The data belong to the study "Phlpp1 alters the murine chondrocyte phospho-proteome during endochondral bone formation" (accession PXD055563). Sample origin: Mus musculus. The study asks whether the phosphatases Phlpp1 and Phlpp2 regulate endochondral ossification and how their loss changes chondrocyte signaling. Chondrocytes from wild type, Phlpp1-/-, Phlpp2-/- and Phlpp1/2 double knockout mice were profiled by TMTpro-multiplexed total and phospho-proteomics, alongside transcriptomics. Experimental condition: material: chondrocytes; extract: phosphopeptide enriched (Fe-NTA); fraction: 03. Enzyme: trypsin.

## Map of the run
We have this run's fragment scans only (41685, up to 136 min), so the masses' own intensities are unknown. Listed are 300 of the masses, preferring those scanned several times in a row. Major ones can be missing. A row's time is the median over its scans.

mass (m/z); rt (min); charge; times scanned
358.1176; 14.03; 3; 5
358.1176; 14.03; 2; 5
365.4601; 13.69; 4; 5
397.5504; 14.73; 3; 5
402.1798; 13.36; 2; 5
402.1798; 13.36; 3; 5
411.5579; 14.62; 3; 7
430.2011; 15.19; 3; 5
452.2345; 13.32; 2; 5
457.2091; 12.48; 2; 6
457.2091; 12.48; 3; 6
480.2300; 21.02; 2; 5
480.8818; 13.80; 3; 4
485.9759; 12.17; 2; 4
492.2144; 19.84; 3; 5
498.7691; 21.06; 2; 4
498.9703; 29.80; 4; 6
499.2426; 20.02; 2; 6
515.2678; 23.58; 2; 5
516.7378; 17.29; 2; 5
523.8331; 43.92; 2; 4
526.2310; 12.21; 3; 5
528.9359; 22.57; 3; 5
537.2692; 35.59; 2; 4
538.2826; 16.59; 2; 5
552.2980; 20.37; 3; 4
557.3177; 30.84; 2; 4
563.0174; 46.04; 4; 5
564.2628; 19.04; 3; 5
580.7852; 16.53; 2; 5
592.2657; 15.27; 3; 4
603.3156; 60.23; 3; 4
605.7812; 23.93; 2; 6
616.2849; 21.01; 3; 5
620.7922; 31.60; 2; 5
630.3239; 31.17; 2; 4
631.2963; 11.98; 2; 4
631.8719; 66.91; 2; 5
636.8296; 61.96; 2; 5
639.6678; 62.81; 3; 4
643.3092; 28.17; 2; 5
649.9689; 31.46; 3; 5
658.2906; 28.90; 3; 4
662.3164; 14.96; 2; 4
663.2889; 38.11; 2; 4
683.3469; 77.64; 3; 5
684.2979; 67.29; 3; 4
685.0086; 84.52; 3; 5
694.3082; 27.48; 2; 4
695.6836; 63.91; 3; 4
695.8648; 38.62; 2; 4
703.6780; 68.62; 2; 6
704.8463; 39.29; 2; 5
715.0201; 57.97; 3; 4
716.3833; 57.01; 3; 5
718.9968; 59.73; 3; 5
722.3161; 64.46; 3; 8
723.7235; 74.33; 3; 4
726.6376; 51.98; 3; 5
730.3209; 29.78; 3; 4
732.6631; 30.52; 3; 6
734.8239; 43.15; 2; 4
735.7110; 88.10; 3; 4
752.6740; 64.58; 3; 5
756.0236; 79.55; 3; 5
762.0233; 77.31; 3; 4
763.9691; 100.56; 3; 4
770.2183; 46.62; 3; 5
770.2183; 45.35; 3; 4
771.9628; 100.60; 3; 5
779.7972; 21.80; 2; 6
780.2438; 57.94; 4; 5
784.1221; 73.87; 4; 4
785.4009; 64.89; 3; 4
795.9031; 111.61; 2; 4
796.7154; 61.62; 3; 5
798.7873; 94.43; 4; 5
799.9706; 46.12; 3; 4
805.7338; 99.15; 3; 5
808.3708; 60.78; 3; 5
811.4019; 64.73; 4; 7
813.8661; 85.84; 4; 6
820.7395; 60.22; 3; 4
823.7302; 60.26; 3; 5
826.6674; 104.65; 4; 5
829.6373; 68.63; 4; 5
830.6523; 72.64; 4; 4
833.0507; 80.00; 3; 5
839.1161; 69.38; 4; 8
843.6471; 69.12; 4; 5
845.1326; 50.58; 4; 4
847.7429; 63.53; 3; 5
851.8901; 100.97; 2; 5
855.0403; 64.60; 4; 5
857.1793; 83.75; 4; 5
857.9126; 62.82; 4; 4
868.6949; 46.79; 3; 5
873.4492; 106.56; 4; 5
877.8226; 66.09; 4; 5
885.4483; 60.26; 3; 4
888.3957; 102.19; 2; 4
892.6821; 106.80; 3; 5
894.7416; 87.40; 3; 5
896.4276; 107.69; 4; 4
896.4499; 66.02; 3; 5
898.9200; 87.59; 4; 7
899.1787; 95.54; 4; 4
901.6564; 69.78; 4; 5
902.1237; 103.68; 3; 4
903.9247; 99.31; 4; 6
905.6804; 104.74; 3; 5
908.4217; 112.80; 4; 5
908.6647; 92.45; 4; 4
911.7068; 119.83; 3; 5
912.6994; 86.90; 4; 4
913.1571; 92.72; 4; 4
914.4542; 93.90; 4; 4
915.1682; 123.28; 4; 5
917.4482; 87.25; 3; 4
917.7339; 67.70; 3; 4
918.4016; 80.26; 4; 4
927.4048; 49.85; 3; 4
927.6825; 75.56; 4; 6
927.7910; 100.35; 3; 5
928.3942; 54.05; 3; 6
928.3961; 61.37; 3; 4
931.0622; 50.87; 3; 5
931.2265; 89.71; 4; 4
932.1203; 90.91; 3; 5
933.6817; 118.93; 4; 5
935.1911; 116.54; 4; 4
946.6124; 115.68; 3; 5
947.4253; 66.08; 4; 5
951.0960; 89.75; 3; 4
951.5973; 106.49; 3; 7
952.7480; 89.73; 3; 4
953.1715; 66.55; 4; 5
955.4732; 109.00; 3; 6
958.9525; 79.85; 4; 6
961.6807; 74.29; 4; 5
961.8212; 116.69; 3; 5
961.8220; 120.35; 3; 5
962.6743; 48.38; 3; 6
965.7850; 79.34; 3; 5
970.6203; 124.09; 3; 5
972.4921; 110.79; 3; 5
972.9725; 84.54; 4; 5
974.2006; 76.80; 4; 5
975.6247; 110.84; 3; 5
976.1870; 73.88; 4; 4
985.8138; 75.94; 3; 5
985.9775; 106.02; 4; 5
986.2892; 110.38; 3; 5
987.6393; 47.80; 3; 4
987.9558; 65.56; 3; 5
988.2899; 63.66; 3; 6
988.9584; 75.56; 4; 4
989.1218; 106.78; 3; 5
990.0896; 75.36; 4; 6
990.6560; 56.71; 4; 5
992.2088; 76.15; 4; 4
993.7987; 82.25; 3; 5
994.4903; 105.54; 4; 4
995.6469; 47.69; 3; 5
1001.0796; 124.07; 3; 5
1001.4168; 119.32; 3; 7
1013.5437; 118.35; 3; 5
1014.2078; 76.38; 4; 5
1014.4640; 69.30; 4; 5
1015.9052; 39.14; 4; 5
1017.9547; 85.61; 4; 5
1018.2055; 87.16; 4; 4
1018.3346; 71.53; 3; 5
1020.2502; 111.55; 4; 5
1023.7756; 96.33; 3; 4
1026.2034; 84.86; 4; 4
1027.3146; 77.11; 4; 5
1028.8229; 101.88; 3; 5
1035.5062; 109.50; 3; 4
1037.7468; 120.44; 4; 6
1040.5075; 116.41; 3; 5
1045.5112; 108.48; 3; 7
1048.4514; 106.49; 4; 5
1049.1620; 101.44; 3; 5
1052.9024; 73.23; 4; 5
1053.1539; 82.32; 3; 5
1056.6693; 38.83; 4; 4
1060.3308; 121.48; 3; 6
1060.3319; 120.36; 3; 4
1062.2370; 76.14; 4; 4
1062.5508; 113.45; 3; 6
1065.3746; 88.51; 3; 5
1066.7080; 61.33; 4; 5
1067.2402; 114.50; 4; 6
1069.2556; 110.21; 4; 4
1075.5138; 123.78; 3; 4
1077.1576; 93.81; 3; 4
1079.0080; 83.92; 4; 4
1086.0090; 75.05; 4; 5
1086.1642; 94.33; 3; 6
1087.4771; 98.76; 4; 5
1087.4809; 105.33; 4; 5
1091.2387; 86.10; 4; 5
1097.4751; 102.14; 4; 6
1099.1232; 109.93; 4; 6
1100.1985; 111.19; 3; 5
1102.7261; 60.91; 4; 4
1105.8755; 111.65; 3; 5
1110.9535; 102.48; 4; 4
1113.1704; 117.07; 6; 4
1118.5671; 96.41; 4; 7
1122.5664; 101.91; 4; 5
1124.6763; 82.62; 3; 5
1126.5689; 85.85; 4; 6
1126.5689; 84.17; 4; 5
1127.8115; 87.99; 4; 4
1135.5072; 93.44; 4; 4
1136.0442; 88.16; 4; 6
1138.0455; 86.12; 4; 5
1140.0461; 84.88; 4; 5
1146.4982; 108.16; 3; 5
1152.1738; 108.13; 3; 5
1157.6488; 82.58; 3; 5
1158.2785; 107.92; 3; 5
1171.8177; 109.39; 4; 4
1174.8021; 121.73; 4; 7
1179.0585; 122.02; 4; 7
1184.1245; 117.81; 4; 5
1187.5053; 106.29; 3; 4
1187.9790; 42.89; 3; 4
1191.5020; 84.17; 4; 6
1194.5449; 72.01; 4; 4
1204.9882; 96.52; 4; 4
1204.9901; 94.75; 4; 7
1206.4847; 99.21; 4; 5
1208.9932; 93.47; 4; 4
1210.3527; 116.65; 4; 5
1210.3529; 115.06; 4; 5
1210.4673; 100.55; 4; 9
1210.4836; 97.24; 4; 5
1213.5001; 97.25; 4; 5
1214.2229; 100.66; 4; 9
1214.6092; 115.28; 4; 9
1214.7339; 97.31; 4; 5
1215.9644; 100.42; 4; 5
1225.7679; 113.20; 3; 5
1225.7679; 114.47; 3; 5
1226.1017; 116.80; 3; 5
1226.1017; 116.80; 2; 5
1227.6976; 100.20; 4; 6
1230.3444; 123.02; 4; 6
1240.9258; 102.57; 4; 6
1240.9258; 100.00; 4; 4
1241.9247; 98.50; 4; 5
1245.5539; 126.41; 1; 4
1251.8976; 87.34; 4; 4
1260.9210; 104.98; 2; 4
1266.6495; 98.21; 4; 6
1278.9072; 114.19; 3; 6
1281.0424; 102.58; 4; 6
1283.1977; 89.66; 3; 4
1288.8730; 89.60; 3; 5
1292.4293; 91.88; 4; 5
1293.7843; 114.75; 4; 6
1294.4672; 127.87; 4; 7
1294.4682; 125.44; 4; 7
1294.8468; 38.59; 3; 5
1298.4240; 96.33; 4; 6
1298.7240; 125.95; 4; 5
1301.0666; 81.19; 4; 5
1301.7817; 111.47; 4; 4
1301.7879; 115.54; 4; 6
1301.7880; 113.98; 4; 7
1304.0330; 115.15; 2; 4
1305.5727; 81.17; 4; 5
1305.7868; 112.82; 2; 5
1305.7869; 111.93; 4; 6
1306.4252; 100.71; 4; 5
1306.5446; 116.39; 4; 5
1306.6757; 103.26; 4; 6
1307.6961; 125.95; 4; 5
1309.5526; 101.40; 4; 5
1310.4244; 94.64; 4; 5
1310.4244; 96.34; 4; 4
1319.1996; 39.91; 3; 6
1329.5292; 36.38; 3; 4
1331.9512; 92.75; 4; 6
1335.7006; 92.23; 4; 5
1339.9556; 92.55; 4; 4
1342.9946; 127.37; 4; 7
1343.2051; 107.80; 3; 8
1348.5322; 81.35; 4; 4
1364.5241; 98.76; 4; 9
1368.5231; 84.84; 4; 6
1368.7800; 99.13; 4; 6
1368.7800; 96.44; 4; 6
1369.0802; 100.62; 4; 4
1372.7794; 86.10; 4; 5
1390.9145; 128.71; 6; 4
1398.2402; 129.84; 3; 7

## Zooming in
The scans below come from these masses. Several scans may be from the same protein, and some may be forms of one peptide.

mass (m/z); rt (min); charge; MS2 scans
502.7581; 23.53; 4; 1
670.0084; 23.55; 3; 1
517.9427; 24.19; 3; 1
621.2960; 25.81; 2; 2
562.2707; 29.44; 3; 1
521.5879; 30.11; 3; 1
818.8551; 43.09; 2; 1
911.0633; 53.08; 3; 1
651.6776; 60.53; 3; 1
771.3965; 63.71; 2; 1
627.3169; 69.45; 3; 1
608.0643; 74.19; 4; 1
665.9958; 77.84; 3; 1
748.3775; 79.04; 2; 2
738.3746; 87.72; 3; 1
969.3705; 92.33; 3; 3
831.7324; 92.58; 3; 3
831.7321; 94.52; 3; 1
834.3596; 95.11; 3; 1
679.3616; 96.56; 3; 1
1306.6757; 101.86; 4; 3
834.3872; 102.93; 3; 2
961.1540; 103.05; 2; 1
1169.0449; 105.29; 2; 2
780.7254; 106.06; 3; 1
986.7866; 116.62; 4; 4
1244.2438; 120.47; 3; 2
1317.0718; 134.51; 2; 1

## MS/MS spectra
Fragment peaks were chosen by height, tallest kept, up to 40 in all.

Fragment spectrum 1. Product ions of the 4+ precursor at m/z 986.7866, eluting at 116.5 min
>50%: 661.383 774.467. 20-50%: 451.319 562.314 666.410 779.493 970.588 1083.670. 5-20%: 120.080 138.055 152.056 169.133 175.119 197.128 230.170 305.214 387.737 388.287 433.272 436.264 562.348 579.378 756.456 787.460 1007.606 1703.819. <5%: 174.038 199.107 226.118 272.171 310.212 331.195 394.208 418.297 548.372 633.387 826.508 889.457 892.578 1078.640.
Candidates:
#1 [+304.2071]-QEVLPVLPAPQK[+304.2071]ES[+79.9663]AEQEGFADILSQK[+304.2071] | 0.99
Protein: Endoplasmic reticulum mannosyl-oligosaccharide 1,2-alpha-mannosidase (Man1b1, A2AJ15)
Peaks accounted for: 120.080 -> Imm-F; 169.133 -> int. PV-CO; 197.128 -> int. PV; 226.118 -> int. PQ; 305.214 -> intact tag; 310.212 -> int. VLP; 394.208 -> int. PAPQ; 433.272 -> b1; 451.319 -> y1; 562.314 -> b2; 562.348 -> y2-NH3; 579.378 -> y2; 633.387 -> a3; 661.383 -> b3; 666.410 -> y3; 756.456 -> b4-H2O; 774.467 -> b4; 779.493 -> y4; 787.460 -> int. PQK[+304.2071]E; 826.508 -> int. PAPQK[+304.2071]; 892.578 -> y5; 970.588 -> b6; 1007.606 -> y6; 1078.640 -> y7; 1083.670 -> b7

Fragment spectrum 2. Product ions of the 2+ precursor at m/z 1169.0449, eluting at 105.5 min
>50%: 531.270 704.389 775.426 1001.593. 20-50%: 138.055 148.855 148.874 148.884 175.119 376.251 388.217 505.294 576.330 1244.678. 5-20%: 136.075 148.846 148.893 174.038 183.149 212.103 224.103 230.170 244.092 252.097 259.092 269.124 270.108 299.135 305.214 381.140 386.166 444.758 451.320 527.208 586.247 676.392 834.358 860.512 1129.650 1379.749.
Candidates:
#1 [+304.2071]-AEAQALLQDYVSTQS[+79.9663]AEE | 0.35
#2 [+304.2071]-AEAQALLQDYVS[+79.9663]TQSAEE | 0.35
#3 [+304.2071]-AEAQALLQDYVST[+79.9663]QSAEE | 0.15
These differ only in where the modification sits.
Protein: Alanyl-tRNA editing protein Aarsd1 (Aarsd1, Q3THG9)
Peaks accounted for, taking the likeliest candidate: 136.075 -> Imm-Y; 244.092 -> int. QD; 259.092 -> y2-H2O; 305.214 -> intact tag; 376.251 -> b1; 505.294 -> b2; 576.330 -> b3; 676.392 -> a4; 704.389 -> b4; 775.426 -> b5; 1001.593 -> b7; 1129.650 -> b8; 1244.678 -> b9

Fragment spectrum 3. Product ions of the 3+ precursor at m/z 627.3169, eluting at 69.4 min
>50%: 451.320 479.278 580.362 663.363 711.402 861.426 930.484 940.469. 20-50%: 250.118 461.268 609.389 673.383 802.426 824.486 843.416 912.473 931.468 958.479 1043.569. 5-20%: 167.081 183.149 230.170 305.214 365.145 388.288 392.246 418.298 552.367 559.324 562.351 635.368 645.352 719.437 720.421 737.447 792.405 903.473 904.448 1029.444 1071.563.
Candidates:
#1 [+304.2071]-SSPSES[+79.9663]PLMEK[+304.2071] | 0.99
Protein: Sodium-dependent phosphate transporter 1 (Slc20a1, Q61609)
Peaks accounted for: 305.214 -> intact tag; 392.246 -> b1; 451.320 -> y1; 461.268 -> y5(2+); 479.278 -> b2; 562.351 -> y2-H2O; 580.362 -> y2; 635.368 -> a4; 645.352 -> b4-H2O; 663.363 -> b4; 711.402 -> y3; 792.405 -> b5; 824.486 -> y4; 861.426 -> b6-H3PO4; 940.469 -> precursor(2+); 958.479 -> b7-H3PO4; 1071.563 -> b8-H3PO4

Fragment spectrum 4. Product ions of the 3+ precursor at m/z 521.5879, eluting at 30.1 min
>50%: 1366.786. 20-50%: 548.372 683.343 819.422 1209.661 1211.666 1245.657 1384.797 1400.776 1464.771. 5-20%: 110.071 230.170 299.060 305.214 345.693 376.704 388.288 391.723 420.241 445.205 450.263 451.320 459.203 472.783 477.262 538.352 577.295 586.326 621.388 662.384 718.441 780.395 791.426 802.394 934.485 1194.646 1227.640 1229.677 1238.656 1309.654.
Candidates:
#1 [+304.2071]-DGHS[+79.9663]PM[+15.9949]SK[+304.2071] | 0.99
Protein: Microtubule-associated protein 1A (Map1a, Q9QYR6)
Peaks accounted for: 110.071 -> Imm-H; 305.214 -> intact tag; 391.723 -> y4(2+); 420.241 -> b1; 451.320 -> y1; 477.262 -> b2; 538.352 -> y2; 586.326 -> a3; 621.388 -> y3-CH4SO; 683.343 -> b4-H3PO4; 718.441 -> y4-CH4SO; 780.395 -> b5-H3PO4

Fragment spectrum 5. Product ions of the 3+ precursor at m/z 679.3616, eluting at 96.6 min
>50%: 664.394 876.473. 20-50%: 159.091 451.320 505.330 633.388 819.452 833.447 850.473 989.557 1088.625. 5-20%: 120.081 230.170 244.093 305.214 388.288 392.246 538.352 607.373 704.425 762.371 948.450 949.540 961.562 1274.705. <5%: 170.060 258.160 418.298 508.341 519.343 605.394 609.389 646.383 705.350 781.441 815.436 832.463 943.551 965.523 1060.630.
Candidates:
#1 [+304.2071]-SIQADGLVWGS[+79.9663]SK[+304.2071] | 0.98
Protein: Elongation factor 1-beta (Eef1b, O70251)
Peaks accounted for: 159.091 -> Imm-W; 244.093 -> int. ADG; 305.214 -> intact tag; 392.246 -> b1; 451.320 -> y1; 505.330 -> b2; 538.352 -> y2; 605.394 -> a3; 607.373 -> y3-H3PO4; 633.388 -> b3; 664.394 -> y4-H3PO4; 704.425 -> b4; 705.350 -> y3; 762.371 -> y4; 819.452 -> b5; 850.473 -> y5-H3PO4; 876.473 -> b6; 948.450 -> y5; 949.540 -> y6-H3PO4; 961.562 -> a7; 989.557 -> b7; 1060.630 -> a8; 1088.625 -> b8; 1274.705 -> b9

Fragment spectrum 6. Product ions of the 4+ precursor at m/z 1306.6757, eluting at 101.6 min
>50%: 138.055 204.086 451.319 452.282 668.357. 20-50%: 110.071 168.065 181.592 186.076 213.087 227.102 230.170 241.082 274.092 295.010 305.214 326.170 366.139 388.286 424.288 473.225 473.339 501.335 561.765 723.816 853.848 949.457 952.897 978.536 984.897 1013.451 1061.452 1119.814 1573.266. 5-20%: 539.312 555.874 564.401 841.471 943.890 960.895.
Candidates: no reliable match

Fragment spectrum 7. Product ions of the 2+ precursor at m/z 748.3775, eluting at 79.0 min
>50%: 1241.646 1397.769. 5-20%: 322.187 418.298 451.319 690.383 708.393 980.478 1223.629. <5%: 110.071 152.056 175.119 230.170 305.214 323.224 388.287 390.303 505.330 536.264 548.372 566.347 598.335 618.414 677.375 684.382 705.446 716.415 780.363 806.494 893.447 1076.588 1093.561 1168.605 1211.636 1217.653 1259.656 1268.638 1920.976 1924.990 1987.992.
Candidates:
#1 [+304.2071]-ISISTSGGS[+79.9663]FR | 0.50
#2 [+304.2071]-ISISTS[+79.9663]GGSFR | 0.35
These differ only in where the modification sits.
Protein: Keratin, type II cytoskeletal 5 (KRT5, P13647, Homo sapiens) (or a close relative), a common contaminant
Peaks accounted for, taking the likeliest candidate: 175.119 -> y1; 305.214 -> intact tag; 322.187 -> y2; 390.303 -> a1; 418.298 -> b1; 505.330 -> b2; 618.414 -> b3; 705.446 -> b4; 780.363 -> y8-H3PO4; 806.494 -> b5; 893.447 -> y9-H3PO4; 980.478 -> y10-H3PO4; 1076.588 -> b9-H3PO4

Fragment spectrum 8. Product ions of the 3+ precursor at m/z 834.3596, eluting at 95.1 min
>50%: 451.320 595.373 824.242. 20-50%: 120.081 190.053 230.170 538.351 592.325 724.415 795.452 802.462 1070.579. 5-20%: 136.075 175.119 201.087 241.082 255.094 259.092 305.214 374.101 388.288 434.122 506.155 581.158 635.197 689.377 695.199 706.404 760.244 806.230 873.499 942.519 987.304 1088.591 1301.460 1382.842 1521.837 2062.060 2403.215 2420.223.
Candidates:
#1 [+42.0106]-M[+15.9949]EDM[+15.9949]NEYSNIEEFAEGSK[+304.2071] | 0.99
Protein: Heterogeneous nuclear ribonucleoprotein D-like (Hnrnpdl, Q9Z130)
Peaks accounted for: 120.081 -> Imm-F; 136.075 -> Imm-Y; 190.053 -> b1; 201.087 -> int. AE; 241.082 -> int. EE-H2O; 259.092 -> int. EE; 305.214 -> intact tag; 434.122 -> b3; 451.320 -> y1; 506.155 -> int. EDM[+15.9949]N; 538.351 -> y2; 581.158 -> b4; 595.373 -> y3; 695.199 -> b5; 706.404 -> y4-H2O; 724.415 -> y4; 760.244 -> b6-CH4SO; 795.452 -> y5; 806.230 -> b6-H2O; 824.242 -> b6; 942.519 -> y6; 987.304 -> b7; 1301.460 -> b10

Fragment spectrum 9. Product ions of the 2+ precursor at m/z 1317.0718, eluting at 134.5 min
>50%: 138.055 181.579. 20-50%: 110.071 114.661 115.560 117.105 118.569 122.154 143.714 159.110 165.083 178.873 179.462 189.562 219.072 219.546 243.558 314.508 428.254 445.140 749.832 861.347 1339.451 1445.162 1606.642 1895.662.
Candidates:
#1 [+304.2071]-MS[+79.9663]EEM[+15.9949]RQLEM[+15.9949]EFEERSR | 0.20
#2 [+304.2071]-MSEEM[+15.9949]RQLEM[+15.9949]EFEERS[+79.9663]R | 0.15
#3 [+304.2071]-M[+15.9949]S[+79.9663]EEMRQLEM[+15.9949]EFEERSR | 0.15
#4 [+304.2071]-M[+15.9949]S[+79.9663]EEM[+15.9949]RQLEMEFEERSR | 0.10
These differ only in where the modification sits.
Protein: Inositol 1,4,5-trisphosphate receptor-interacting protein-like 1 (Itpripl1, A2ASA8), if the peptide is right
Peaks accounted for, taking the likeliest candidate: 861.347 -> b4

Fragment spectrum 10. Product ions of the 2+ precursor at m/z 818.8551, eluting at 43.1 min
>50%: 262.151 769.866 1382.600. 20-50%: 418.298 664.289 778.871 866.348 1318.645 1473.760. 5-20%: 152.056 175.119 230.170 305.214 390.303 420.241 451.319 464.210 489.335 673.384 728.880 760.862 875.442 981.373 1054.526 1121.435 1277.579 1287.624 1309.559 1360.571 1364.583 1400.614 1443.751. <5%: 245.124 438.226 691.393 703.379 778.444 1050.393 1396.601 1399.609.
Candidates:
#1 [+304.2071]-LAS[+79.9663]DSDAESDSR | 0.98
Protein: MAP kinase-activating death domain protein (Madd, Q80U28)
Peaks accounted for: 175.119 -> y1; 245.124 -> y2-NH3; 262.151 -> y2; 305.214 -> intact tag; 390.303 -> a1; 418.298 -> b1; 464.210 -> y4; 489.335 -> b2; 664.289 -> y6; 673.384 -> b4-H3PO4; 769.866 -> precursor-H3PO4(2+); 866.348 -> y8; 875.442 -> b6-H3PO4; 981.373 -> y9; 1050.393 -> y10-H3PO4; 1121.435 -> y11-H3PO4; 1277.579 -> b10-H3PO4

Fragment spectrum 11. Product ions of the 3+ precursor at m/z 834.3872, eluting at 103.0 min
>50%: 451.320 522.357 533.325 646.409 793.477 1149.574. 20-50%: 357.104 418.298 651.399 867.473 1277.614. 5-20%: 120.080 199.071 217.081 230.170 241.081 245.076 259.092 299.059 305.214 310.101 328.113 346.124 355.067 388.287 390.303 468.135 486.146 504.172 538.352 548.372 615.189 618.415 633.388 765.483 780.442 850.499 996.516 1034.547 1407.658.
Candidates:
#1 [+304.2071]-IDLFGS[+79.9663]DDEEESEEAK[+304.2071] | 0.99
Protein: Elongation factor 1-beta (Eef1b, O70251)
Peaks accounted for: 120.080 -> Imm-F; 199.071 -> int. ES-H2O; 217.081 -> int. ES; 241.081 -> int. EE-H2O; 245.076 -> int. DE; 259.092 -> int. EE; 305.214 -> intact tag; 328.113 -> int. EES-H2O; 346.124 -> int. EES; 390.303 -> a1; 418.298 -> b1; 451.320 -> y1; 522.357 -> y2; 533.325 -> b2; 618.415 -> a3; 633.388 -> y3-H2O; 646.409 -> b3; 651.399 -> y3; 765.483 -> a4; 780.442 -> y4; 793.477 -> b4; 850.499 -> b5; 867.473 -> y5; 996.516 -> y6; 1034.547 -> b7-H3PO4; 1149.574 -> b8-H3PO4; 1407.658 -> b10-H3PO4

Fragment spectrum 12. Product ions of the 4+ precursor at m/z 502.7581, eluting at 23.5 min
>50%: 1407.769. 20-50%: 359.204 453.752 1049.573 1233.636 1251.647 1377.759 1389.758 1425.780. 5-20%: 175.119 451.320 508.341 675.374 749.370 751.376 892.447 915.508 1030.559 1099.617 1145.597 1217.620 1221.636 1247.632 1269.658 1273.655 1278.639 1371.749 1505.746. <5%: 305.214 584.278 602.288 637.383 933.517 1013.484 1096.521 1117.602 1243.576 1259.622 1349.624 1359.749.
Candidates:
#1 [+304.2071]-RNRS[+79.9663]DTEQEGK[+304.2071] | 0.60
#2 [+304.2071]-RNRSDT[+79.9663]EQEGK[+304.2071] | 0.30
These differ only in where the modification sits.
Protein: THO complex subunit 5 homolog (Thoc5, Q8BKT7)
Peaks accounted for, taking the likeliest candidate: 305.214 -> intact tag; 451.320 -> y1; 508.341 -> y2; 637.383 -> y3; 915.508 -> b5-H3PO4; 1013.484 -> b5; 1096.521 -> b6-H2O; 1145.597 -> b7-H3PO4; 1243.576 -> b7; 1273.655 -> b8-H3PO4

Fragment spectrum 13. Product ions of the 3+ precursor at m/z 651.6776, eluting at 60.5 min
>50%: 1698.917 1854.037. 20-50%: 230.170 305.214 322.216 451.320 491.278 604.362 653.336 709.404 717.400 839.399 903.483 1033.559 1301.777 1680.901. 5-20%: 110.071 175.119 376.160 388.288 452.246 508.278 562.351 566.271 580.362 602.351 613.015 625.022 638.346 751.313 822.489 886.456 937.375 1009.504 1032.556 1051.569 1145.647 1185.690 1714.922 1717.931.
Candidates:
#1 [+304.2071]-RLS[+79.9663]STSDIEEK[+304.2071] | 0.85
#2 [+304.2071]-RLSS[+79.9663]TSDIEEK[+304.2071] | 0.05
These differ only in where the modification sits.
Protein: Protein phosphatase 1 regulatory subunit 12B (Ppp1r12b, Q8BG95)
Peaks accounted for, taking the likeliest candidate: 305.214 -> intact tag; 322.216 -> b3-H3PO4(2+); 451.320 -> y1; 562.351 -> y2-H2O; 566.271 -> b7(2+); 580.362 -> y2; 638.346 -> b9-H3PO4(2+); 709.404 -> y3; 822.489 -> y4; 1033.559 -> b7-H3PO4

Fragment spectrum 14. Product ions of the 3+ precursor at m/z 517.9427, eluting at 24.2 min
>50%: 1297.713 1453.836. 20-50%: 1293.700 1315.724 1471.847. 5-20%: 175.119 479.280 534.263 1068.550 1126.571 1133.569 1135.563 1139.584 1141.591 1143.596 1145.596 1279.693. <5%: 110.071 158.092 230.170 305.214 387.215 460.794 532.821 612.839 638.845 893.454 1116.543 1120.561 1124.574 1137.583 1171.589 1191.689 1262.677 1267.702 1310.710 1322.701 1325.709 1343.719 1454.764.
Candidates:
#1 [+304.2071]-NK[+304.2071]S[+79.9663]SGQSR | 0.90
Protein: RNA-binding protein 10 (Rbm10, Q99KG3)
Peaks accounted for: 158.092 -> y1-NH3; 175.119 -> y1; 305.214 -> intact tag; 460.794 -> b3-H3PO4(2+); 532.821 -> b5-H3PO4(2+); 534.263 -> y5; 1116.543 -> y7-NH3; 1133.569 -> y7; 1145.596 -> b5-NH3

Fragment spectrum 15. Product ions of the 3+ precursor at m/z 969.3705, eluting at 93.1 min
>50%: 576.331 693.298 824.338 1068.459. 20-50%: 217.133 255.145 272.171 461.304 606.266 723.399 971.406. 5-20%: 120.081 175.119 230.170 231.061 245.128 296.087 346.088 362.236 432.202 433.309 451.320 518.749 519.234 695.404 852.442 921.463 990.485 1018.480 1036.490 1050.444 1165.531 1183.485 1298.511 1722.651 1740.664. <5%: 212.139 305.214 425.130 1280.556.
Candidates:
#1 [+304.2071]-GVDFES[+79.9663]DEDDDDDPFMSSSC[+57.0215]PR | 0.99
Protein: Double-strand break repair protein MRE11 (Mre11, Q61216)
Peaks accounted for: 120.081 -> Imm-F; 175.119 -> y1; 217.133 -> int. PF-CO; 231.061 -> int. DD; 245.128 -> int. PF; 255.145 -> y2-NH3; 272.171 -> y2; 305.214 -> intact tag; 346.088 -> int. DDD; 362.236 -> b1; 432.202 -> y3; 433.309 -> a2; 461.304 -> b2; 519.234 -> y4; 576.331 -> b3; 606.266 -> y5; 693.298 -> y6; 695.404 -> a4; 723.399 -> b4; 824.338 -> y7; 852.442 -> b5; 921.463 -> b6-H3PO4; 971.406 -> y8; 1036.490 -> b7-H3PO4; 1050.444 -> y9-H2O; 1068.459 -> y9; 1165.531 -> b8-H3PO4; 1183.485 -> y10; 1280.556 -> b9-H3PO4; 1298.511 -> y11; 1740.664 -> b13-H3PO4

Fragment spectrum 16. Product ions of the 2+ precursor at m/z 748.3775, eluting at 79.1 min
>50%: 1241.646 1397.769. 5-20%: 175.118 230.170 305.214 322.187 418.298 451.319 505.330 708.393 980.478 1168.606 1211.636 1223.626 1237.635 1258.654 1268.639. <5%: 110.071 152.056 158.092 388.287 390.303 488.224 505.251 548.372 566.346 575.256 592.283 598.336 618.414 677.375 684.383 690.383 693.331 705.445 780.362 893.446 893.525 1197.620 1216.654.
Candidates:
#1 [+304.2071]-ISISTSGGS[+79.9663]FR | 0.98
Protein: Keratin, type II cytoskeletal 5 (KRT5, P13647, Homo sapiens) (or a close relative), a common contaminant
Peaks accounted for: 158.092 -> y1-NH3; 175.118 -> y1; 305.214 -> intact tag; 322.187 -> y2; 390.303 -> a1; 418.298 -> b1; 505.251 -> y5-H3PO4; 505.330 -> b2; 592.283 -> y6-H3PO4; 618.414 -> b3; 693.331 -> y7-H3PO4; 705.445 -> b4; 780.362 -> y8-H3PO4; 893.446 -> y9-H3PO4; 893.525 -> b6; 980.478 -> y10-H3PO4

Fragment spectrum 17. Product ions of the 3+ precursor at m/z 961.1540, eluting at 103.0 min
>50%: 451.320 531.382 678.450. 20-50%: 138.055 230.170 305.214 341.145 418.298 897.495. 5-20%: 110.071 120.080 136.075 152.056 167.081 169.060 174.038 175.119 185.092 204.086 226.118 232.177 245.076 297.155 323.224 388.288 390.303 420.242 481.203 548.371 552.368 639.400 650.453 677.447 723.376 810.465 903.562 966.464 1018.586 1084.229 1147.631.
Candidates:
#1 [+304.2071]-IIFPQDES[+79.9663]SDLNLQSGNSTK[+304.2071] | 0.55
#2 [+304.2071]-IIFPQDESS[+79.9663]DLNLQSGNSTK[+304.2071] | 0.40
These differ only in where the modification sits.
Protein: Transient receptor potential cation channel subfamily M member 7 (Trpm7, Q923J1)
Peaks accounted for, taking the likeliest candidate: 120.080 -> Imm-F; 226.118 -> int. PQ; 245.076 -> int. DE; 305.214 -> intact tag; 341.145 -> int. PQD; 390.303 -> a1; 418.298 -> b1; 451.320 -> y1; 531.382 -> b2; 552.368 -> y2; 639.400 -> y3; 650.453 -> a3; 678.450 -> b3; 810.465 -> y5; 897.495 -> y6; 903.562 -> b5; 1018.586 -> b6; 1147.631 -> b7

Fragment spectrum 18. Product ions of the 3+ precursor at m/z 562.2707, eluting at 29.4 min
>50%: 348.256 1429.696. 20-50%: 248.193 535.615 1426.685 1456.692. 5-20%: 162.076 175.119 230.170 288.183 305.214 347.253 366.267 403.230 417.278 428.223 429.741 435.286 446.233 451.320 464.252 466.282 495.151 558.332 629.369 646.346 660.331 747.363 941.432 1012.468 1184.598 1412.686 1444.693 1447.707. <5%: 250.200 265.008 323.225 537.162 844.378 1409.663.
Candidates:
#1 [+304.2071]-NRAPDS[+79.9663]GAEVER | 0.99
Protein: Microtubule-associated protein 1A (Map1a, Q9QYR6)
Peaks accounted for: 175.119 -> y1; 288.183 -> b2(2+); 305.214 -> intact tag; 403.230 -> y3; 429.741 -> b5(2+); 464.252 -> b6-H3PO4(2+); 558.332 -> b2-NH3; 629.369 -> b3-NH3; 660.331 -> y6; 844.378 -> y8-H3PO4; 941.432 -> y9-H3PO4; 1012.468 -> y10-H3PO4; 1184.598 -> b9-H3PO4

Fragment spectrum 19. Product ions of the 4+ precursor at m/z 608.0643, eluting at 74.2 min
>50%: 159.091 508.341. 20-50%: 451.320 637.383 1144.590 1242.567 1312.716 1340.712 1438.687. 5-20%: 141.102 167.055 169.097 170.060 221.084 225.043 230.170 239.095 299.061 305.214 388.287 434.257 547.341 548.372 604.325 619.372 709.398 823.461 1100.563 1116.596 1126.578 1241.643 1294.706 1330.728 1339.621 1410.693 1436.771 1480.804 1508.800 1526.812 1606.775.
Candidates:
#1 [+304.2071]-ETS[+79.9663]PTRGEPVPAWEGK[+304.2071] | 0.80
#2 [+304.2071]-ET[+79.9663]SPTRGEPVPAWEGK[+304.2071] | 0.15
#3 [+304.2071]-ETSPT[+79.9663]RGEPVPAWEGK[+304.2071] | 0.05
These differ only in where the modification sits.
Protein: Microtubule-associated protein 1A (Map1a, Q9QYR6)
Peaks accounted for, taking the likeliest candidate: 141.102 -> int. PA-CO; 159.091 -> Imm-W; 169.097 -> int. PA; 305.214 -> intact tag; 434.257 -> b1; 451.320 -> y1; 508.341 -> y2; 604.325 -> b3-H3PO4; 619.372 -> y3-H2O; 637.383 -> y3; 823.461 -> y4; 1144.590 -> b8-H3PO4; 1241.643 -> b9-H3PO4; 1242.567 -> b8; 1339.621 -> b9; 1340.712 -> b10-H3PO4; 1410.693 -> a10; 1438.687 -> b10; 1508.800 -> b12-H3PO4; 1606.775 -> b12

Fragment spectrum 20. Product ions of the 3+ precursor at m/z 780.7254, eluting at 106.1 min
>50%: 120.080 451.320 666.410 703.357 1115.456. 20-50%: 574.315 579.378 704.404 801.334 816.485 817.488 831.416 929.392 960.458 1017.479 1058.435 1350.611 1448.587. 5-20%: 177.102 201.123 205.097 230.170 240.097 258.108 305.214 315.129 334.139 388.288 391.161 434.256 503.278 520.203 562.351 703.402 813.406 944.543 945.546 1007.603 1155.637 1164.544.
Against scan 1, this peptide measures about 1603.96 Da lighter. Shared peaks include scan 1's y1, y2, y3 and y6.
Candidates:
#1 [+304.2071]-ES[+79.9663]AEQEGFADILSQK[+304.2071] | 0.99
Protein: Endoplasmic reticulum mannosyl-oligosaccharide 1,2-alpha-mannosidase (Man1b1, A2AJ15)
Peaks accounted for: 120.080 -> Imm-F; 177.102 -> int. GF-CO; 201.123 -> int. LS; 205.097 -> int. GF; 240.097 -> int. EQ-H2O; 258.108 -> int. EQ; 305.214 -> intact tag; 315.129 -> int. QEG; 334.139 -> int. EGF; 391.161 -> int. GFAD; 434.256 -> b1; 451.320 -> y1; 503.278 -> b2-H3PO4; 562.351 -> y2-NH3; 574.315 -> b3-H3PO4; 579.378 -> y2; 666.410 -> y3; 703.357 -> b4-H3PO4; 801.334 -> b4; 831.416 -> b5-H3PO4; 929.392 -> b5; 960.458 -> b6-H3PO4; 1007.603 -> y6; 1017.479 -> b7-H3PO4; 1058.435 -> b6; 1115.456 -> b7; 1164.544 -> b8-H3PO4; 1350.611 -> b10-H3PO4; 1448.587 -> b10

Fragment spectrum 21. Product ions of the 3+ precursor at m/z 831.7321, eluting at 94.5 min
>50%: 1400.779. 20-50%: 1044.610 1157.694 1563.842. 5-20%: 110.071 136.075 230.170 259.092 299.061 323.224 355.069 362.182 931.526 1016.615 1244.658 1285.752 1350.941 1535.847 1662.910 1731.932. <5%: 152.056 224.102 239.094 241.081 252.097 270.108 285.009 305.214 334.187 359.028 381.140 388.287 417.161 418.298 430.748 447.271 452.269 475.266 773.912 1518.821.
Candidates:
#1 [+304.2071]-RAEAQALLQDYVS[+79.9663]TQSAEE | 0.65
#2 [+304.2071]-RAEAQALLQDYVSTQS[+79.9663]AEE | 0.25
#3 [+304.2071]-RAEAQALLQDYVST[+79.9663]QSAEE | 0.10
These differ only in where the modification sits.
Protein: Alanyl-tRNA editing protein Aarsd1 (Aarsd1, Q3THG9)
Peaks accounted for, taking the likeliest candidate: 136.075 -> Imm-Y; 259.092 -> y2-H2O; 305.214 -> intact tag; 417.161 -> y4-H2O; 430.748 -> b5(2+); 773.912 -> b11-NH3(2+); 931.526 -> b6; 1016.615 -> a7; 1044.610 -> b7; 1157.694 -> b8; 1285.752 -> b9; 1400.779 -> b10; 1535.847 -> a11; 1563.842 -> b11; 1662.910 -> b12; 1731.932 -> b13-H3PO4

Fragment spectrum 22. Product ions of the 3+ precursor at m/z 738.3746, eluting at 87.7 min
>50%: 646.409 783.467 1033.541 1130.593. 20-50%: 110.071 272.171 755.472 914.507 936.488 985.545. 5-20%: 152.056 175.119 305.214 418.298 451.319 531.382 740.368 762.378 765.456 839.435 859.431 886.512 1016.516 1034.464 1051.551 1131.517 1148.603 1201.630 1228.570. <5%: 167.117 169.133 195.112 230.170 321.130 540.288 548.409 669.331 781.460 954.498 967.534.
Candidates:
#1 [+304.2071]-LLDHMAPPPVAEQAS[+79.9663]PR | 0.99
Protein: Protein sprouty homolog 4 (Spry4, Q9WTP2)
Peaks accounted for: 110.071 -> Imm-H; 167.117 -> int. PP-CO; 175.119 -> y1; 195.112 -> int. PP; 272.171 -> y2; 305.214 -> intact tag; 418.298 -> b1; 531.382 -> b2; 540.288 -> y5-H3PO4; 646.409 -> b3; 669.331 -> y6-H3PO4; 740.368 -> y7-H3PO4; 755.472 -> a4; 765.456 -> b4-H2O; 783.467 -> b4; 839.435 -> y8-H3PO4; 886.512 -> a5; 914.507 -> b5; 936.488 -> y9-H3PO4; 967.534 -> b6-H2O; 985.545 -> b6; 1033.541 -> y10-H3PO4; 1034.464 -> y9; 1130.593 -> y11-H3PO4; 1131.517 -> y10; 1201.630 -> y12-H3PO4; 1228.570 -> y11

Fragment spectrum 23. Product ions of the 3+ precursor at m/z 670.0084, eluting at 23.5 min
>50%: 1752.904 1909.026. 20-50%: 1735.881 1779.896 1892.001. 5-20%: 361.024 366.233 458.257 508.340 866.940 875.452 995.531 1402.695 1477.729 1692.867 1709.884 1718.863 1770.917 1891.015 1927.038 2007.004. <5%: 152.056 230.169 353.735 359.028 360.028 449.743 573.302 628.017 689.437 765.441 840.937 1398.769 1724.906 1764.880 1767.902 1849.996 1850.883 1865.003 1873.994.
Candidates:
#1 [+304.2071]-RNRS[+79.9663]DTEQEGK[+304.2071] | 0.90
Protein: THO complex subunit 5 homolog (Thoc5, Q8BKT7)
Peaks accounted for: 366.233 -> b3(2+); 458.257 -> b5-H3PO4(2+); 508.340 -> y2; 573.302 -> b7-H3PO4(2+); 765.441 -> y4; 995.531 -> y6; 1402.695 -> b9-H3PO4

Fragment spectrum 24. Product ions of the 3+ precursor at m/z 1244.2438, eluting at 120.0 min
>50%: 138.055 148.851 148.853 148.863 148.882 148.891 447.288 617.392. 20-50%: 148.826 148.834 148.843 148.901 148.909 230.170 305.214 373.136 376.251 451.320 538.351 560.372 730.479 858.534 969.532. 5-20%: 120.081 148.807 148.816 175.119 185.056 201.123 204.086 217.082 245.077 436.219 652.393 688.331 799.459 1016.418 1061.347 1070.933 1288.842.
Candidates:
#1 [+304.2071]-AALGLQDS[+79.9663]DDEDAAVDIDEQIESM[+15.9949]FNSK[+304.2071] | 0.45
#2 [+304.2071]-AALGLQDSDDEDAAVDIDEQIES[+79.9663]M[+15.9949]FNSK[+304.2071] | 0.45
These differ only in where the modification sits.
Protein: Probable ATP-dependent RNA helicase DDX46 (Ddx46, Q569Z5)
Peaks accounted for, taking the likeliest candidate: 120.081 -> Imm-F; 305.214 -> intact tag; 373.136 -> int. DEQ; 376.251 -> b1; 447.288 -> b2; 451.320 -> y1; 538.351 -> y2; 560.372 -> b3; 617.392 -> b4; 652.393 -> y3; 730.479 -> b5; 799.459 -> y4; 858.534 -> b6; 969.532 -> y6-CH4SO

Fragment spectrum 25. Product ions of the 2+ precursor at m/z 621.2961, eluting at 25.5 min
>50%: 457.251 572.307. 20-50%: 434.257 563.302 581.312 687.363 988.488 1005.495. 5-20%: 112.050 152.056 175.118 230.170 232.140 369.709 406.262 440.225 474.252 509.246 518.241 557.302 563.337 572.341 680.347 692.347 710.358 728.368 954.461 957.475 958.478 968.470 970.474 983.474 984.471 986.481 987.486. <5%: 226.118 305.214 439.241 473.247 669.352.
Candidates:
#1 [+304.2071]-EPSS[+79.9663]PQGR | 0.85
#2 [+304.2071]-EPS[+79.9663]SPQGR | 0.15
These differ only in where the modification sits.
Protein: MAP kinase-activating death domain protein (Madd, Q80U28)
Peaks accounted for, taking the likeliest candidate: 175.118 -> y1; 226.118 -> int. PQ; 232.140 -> y2; 305.214 -> intact tag; 406.262 -> a1; 434.257 -> b1; 439.241 -> y4-H2O; 440.225 -> y4-NH3; 457.251 -> y4; 572.307 -> precursor-H3PO4(2+); 687.363 -> b4-H3PO4; 710.358 -> y7-H3PO4

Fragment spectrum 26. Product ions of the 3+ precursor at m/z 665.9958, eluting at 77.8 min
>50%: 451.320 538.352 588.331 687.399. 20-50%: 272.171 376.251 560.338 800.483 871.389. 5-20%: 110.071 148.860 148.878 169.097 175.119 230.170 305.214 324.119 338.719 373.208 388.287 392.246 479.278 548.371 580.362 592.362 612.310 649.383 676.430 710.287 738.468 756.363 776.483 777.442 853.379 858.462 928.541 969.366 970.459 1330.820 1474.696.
Candidates:
#1 [+304.2071]-APDVLQVDGSPSSS[+79.9663]PR | 0.65
#2 [+304.2071]-APDVLQVDGSPSS[+79.9663]SPR | 0.20
#3 [+304.2071]-APDVLQVDGSPS[+79.9663]SSPR | 0.10
These differ only in where the modification sits.
Protein: Cut-like homeobox 1 (Cux1, H3BLJ7)
Peaks accounted for, taking the likeliest candidate: 175.119 -> y1; 272.171 -> y2; 305.214 -> intact tag; 376.251 -> b1; 560.338 -> a3; 588.331 -> b3; 612.310 -> y6-H3PO4; 687.399 -> b4; 710.287 -> y6; 756.363 -> y8-H3PO4; 800.483 -> b5; 871.389 -> y9-H3PO4; 928.541 -> b6; 969.366 -> y9; 970.459 -> y10-H3PO4

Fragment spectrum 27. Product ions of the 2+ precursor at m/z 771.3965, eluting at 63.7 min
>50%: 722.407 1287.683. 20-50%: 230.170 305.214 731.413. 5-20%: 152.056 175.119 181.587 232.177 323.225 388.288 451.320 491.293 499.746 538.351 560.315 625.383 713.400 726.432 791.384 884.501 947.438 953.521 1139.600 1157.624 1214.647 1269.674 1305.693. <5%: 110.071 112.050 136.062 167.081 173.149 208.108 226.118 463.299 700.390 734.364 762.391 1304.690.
Candidates:
#1 [+304.2071]-WS[+79.9663]GTTSSK[+304.2071] | 0.98
Protein: Double-strand break repair protein MRE11 (Mre11, Q61216)
Peaks accounted for: 305.214 -> intact tag; 451.320 -> y1; 463.299 -> a1; 491.293 -> b1; 538.351 -> y2; 560.315 -> b2-H3PO4; 625.383 -> y3; 722.407 -> precursor-H3PO4(2+); 726.432 -> y4; 762.391 -> precursor-H2O(2+); 884.501 -> y6; 953.521 -> y7-H3PO4

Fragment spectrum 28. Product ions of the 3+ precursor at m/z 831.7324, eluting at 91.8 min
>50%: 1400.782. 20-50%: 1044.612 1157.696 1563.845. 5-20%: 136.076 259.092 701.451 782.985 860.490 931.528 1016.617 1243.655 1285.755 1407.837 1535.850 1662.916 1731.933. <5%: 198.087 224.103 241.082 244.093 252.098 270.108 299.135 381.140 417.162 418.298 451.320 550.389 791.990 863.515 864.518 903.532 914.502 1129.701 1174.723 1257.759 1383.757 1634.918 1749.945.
Candidates:
#1 [+304.2071]-RAEAQALLQDYVSTQS[+79.9663]AEE | 0.60
#2 [+304.2071]-RAEAQALLQDYVST[+79.9663]QSAEE | 0.20
#3 [+304.2071]-RAEAQALLQDYVS[+79.9663]TQSAEE | 0.20
These differ only in where the modification sits.
Protein: Alanyl-tRNA editing protein Aarsd1 (Aarsd1, Q3THG9)
Peaks accounted for, taking the likeliest candidate: 136.076 -> Imm-Y; 244.093 -> int. QD; 259.092 -> y2-H2O; 417.162 -> y4-H3PO4; 860.490 -> b5; 903.532 -> a6; 914.502 -> b6-NH3; 931.528 -> b6; 1016.617 -> a7; 1044.612 -> b7; 1129.701 -> a8; 1157.696 -> b8; 1257.759 -> a9; 1285.755 -> b9; 1383.757 -> b10-NH3; 1400.782 -> b10; 1535.850 -> a11; 1563.845 -> b11; 1634.918 -> a12; 1662.916 -> b12; 1731.933 -> b13-H2O; 1749.945 -> b13

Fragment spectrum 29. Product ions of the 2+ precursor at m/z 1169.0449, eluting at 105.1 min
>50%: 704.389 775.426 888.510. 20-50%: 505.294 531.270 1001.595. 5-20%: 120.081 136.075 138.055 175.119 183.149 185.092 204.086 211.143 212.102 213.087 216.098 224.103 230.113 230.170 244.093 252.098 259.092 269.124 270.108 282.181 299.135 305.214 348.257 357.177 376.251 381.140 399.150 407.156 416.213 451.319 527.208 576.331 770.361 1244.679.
Candidates:
#1 [+304.2071]-AEAQALLQDYVS[+79.9663]TQSAEE | 0.35
#2 [+304.2071]-AEAQALLQDYVSTQS[+79.9663]AEE | 0.35
#3 [+304.2071]-AEAQALLQDYVST[+79.9663]QSAEE | 0.15
These differ only in where the modification sits.
Protein: Alanyl-tRNA editing protein Aarsd1 (Aarsd1, Q3THG9)
Peaks accounted for, taking the likeliest candidate: 136.075 -> Imm-Y; 212.102 -> int. TQ-H2O; 216.098 -> int. QS; 230.113 -> int. TQ; 244.093 -> int. QD; 259.092 -> y2-H2O; 305.214 -> intact tag; 348.257 -> a1; 357.177 -> int. LQD; 376.251 -> b1; 407.156 -> int. QDY; 505.294 -> b2; 576.331 -> b3; 704.389 -> b4; 775.426 -> b5; 888.510 -> b6; 1001.595 -> b7; 1244.679 -> b9

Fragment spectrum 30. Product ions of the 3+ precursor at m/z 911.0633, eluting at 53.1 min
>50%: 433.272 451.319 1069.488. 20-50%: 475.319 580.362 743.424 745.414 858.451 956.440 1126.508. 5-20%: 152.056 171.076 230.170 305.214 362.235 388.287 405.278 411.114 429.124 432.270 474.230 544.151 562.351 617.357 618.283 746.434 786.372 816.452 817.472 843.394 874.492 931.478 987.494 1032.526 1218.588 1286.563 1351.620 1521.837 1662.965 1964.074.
Candidates:
#1 [+304.2071]-QPSQADTGEEDS[+79.9663]DEDYEK[+304.2071] | 0.99
Protein: SH3 domain-binding protein 2 (Sh3bp2, Q06649)
Peaks accounted for: 305.214 -> intact tag; 405.278 -> a1; 433.272 -> b1; 451.319 -> y1; 562.351 -> y2-H2O; 580.362 -> y2; 617.357 -> b3; 743.424 -> y3; 745.414 -> b4; 816.452 -> b5; 858.451 -> y4; 931.478 -> b6; 987.494 -> y5; 1032.526 -> b7; 1218.588 -> b9; 1286.563 -> y8-H3PO4

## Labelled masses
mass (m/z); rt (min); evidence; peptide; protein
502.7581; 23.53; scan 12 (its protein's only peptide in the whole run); [+304.2071]-RNRS[+79.9663]DTEQEGK[+304.2071] (site uncertain); Thoc5 (rests on one peptide)
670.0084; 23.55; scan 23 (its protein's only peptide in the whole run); [+304.2071]-RNRS[+79.9663]DTEQEGK[+304.2071]; Thoc5 (rests on one peptide)
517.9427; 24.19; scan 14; [+304.2071]-NK[+304.2071]S[+79.9663]SGQSR; Rbm10
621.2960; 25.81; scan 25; [+304.2071]-EPSS[+79.9663]PQGR (site uncertain); Madd
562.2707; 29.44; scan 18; [+304.2071]-NRAPDS[+79.9663]GAEVER; Map1a
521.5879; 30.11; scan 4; [+304.2071]-DGHS[+79.9663]PM[+15.9949]SK[+304.2071]; Map1a
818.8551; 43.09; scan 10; [+304.2071]-LAS[+79.9663]DSDAESDSR; Madd
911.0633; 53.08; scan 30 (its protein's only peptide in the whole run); [+304.2071]-QPSQADTGEEDS[+79.9663]DEDYEK[+304.2071]; Sh3bp2 (rests on one peptide)
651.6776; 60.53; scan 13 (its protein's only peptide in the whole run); [+304.2071]-RLS[+79.9663]STSDIEEK[+304.2071] (site uncertain); Ppp1r12b (rests on one peptide)
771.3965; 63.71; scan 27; [+304.2071]-WS[+79.9663]GTTSSK[+304.2071]; Mre11
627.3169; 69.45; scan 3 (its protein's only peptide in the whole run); [+304.2071]-SSPSES[+79.9663]PLMEK[+304.2071]; Slc20a1 (rests on one peptide)
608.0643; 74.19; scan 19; [+304.2071]-ETS[+79.9663]PTRGEPVPAWEGK[+304.2071] (site uncertain); Map1a
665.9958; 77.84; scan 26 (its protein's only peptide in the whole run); [+304.2071]-APDVLQVDGSPSSS[+79.9663]PR (site uncertain); Cux1 (rests on one peptide)
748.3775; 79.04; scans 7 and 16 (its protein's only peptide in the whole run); [+304.2071]-ISISTSGGS[+79.9663]FR; KRT5 of Homo sapiens (or a close relative), a contaminant (rests on one peptide)
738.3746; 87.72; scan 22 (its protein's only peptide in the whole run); [+304.2071]-LLDHMAPPPVAEQAS[+79.9663]PR; Spry4 (rests on one peptide)
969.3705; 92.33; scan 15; [+304.2071]-GVDFES[+79.9663]DEDDDDDPFMSSSC[+57.0215]PR; Mre11
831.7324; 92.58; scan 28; [+304.2071]-RAEAQALLQDYVSTQS[+79.9663]AEE (site uncertain); Aarsd1
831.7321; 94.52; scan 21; [+304.2071]-RAEAQALLQDYVS[+79.9663]TQSAEE (site uncertain); Aarsd1
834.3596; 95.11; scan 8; [+42.0106]-M[+15.9949]EDM[+15.9949]NEYSNIEEFAEGSK[+304.2071]; Hnrnpdl
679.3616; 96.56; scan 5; [+304.2071]-SIQADGLVWGS[+79.9663]SK[+304.2071]; Eef1b
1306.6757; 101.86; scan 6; unknown; -
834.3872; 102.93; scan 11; [+304.2071]-IDLFGS[+79.9663]DDEEESEEAK[+304.2071]; Eef1b
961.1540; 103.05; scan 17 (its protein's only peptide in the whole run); [+304.2071]-IIFPQDES[+79.9663]SDLNLQSGNSTK[+304.2071] (site uncertain); Trpm7 (rests on one peptide)
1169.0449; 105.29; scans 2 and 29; [+304.2071]-AEAQALLQDYVSTQS[+79.9663]AEE (site uncertain); Aarsd1
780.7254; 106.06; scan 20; [+304.2071]-ES[+79.9663]AEQEGFADILSQK[+304.2071]; Man1b1
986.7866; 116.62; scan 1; [+304.2071]-QEVLPVLPAPQK[+304.2071]ES[+79.9663]AEQEGFADILSQK[+304.2071]; Man1b1
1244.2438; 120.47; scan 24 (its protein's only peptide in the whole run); [+304.2071]-AALGLQDS[+79.9663]DDEDAAVDIDEQIESM[+15.9949]FNSK[+304.2071] (site uncertain); Ddx46 (rests on one peptide)
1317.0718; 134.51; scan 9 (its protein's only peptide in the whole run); [+304.2071]-MS[+79.9663]EEM[+15.9949]RQLEM[+15.9949]EFEERSR (only a guess); Itpripl1, if the peptide is right (rests on one peptide)

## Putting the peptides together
- Scans 1 and 20: 2 peptides of Endoplasmic reticulum mannosyl-oligosaccharide 1,2-alpha-mannosidase (Man1b1, A2AJ15). These scans cover residues 89-115 of its 658 residues.
- Scans 2, 21, 28 and 29: 2 peptides of Alanyl-tRNA editing protein Aarsd1 (Aarsd1, Q3THG9). These scans cover residues 394-412 of its 412 residues.
- Scans 4, 18 and 19: 3 peptides of Microtubule-associated protein 1A (Map1a, Q9QYR6). These scans cover residues 606-617, 1632-1647 and 2634-2641 of its 2776 residues.
- Scans 5 and 11: 2 peptides of Elongation factor 1-beta (Eef1b, O70251). These scans cover residues 101-116 and 164-176 of its 225 residues.
- Scans 10 and 25: 2 peptides of MAP kinase-activating death domain protein (Madd, Q80U28). These scans cover residues 815-826 and 926-933 of its 1577 residues.
- Scans 15 and 27: 2 peptides of Double-strand break repair protein MRE11 (Mre11, Q61216). These scans cover residues 664-671 and 681-702 of its 706 residues.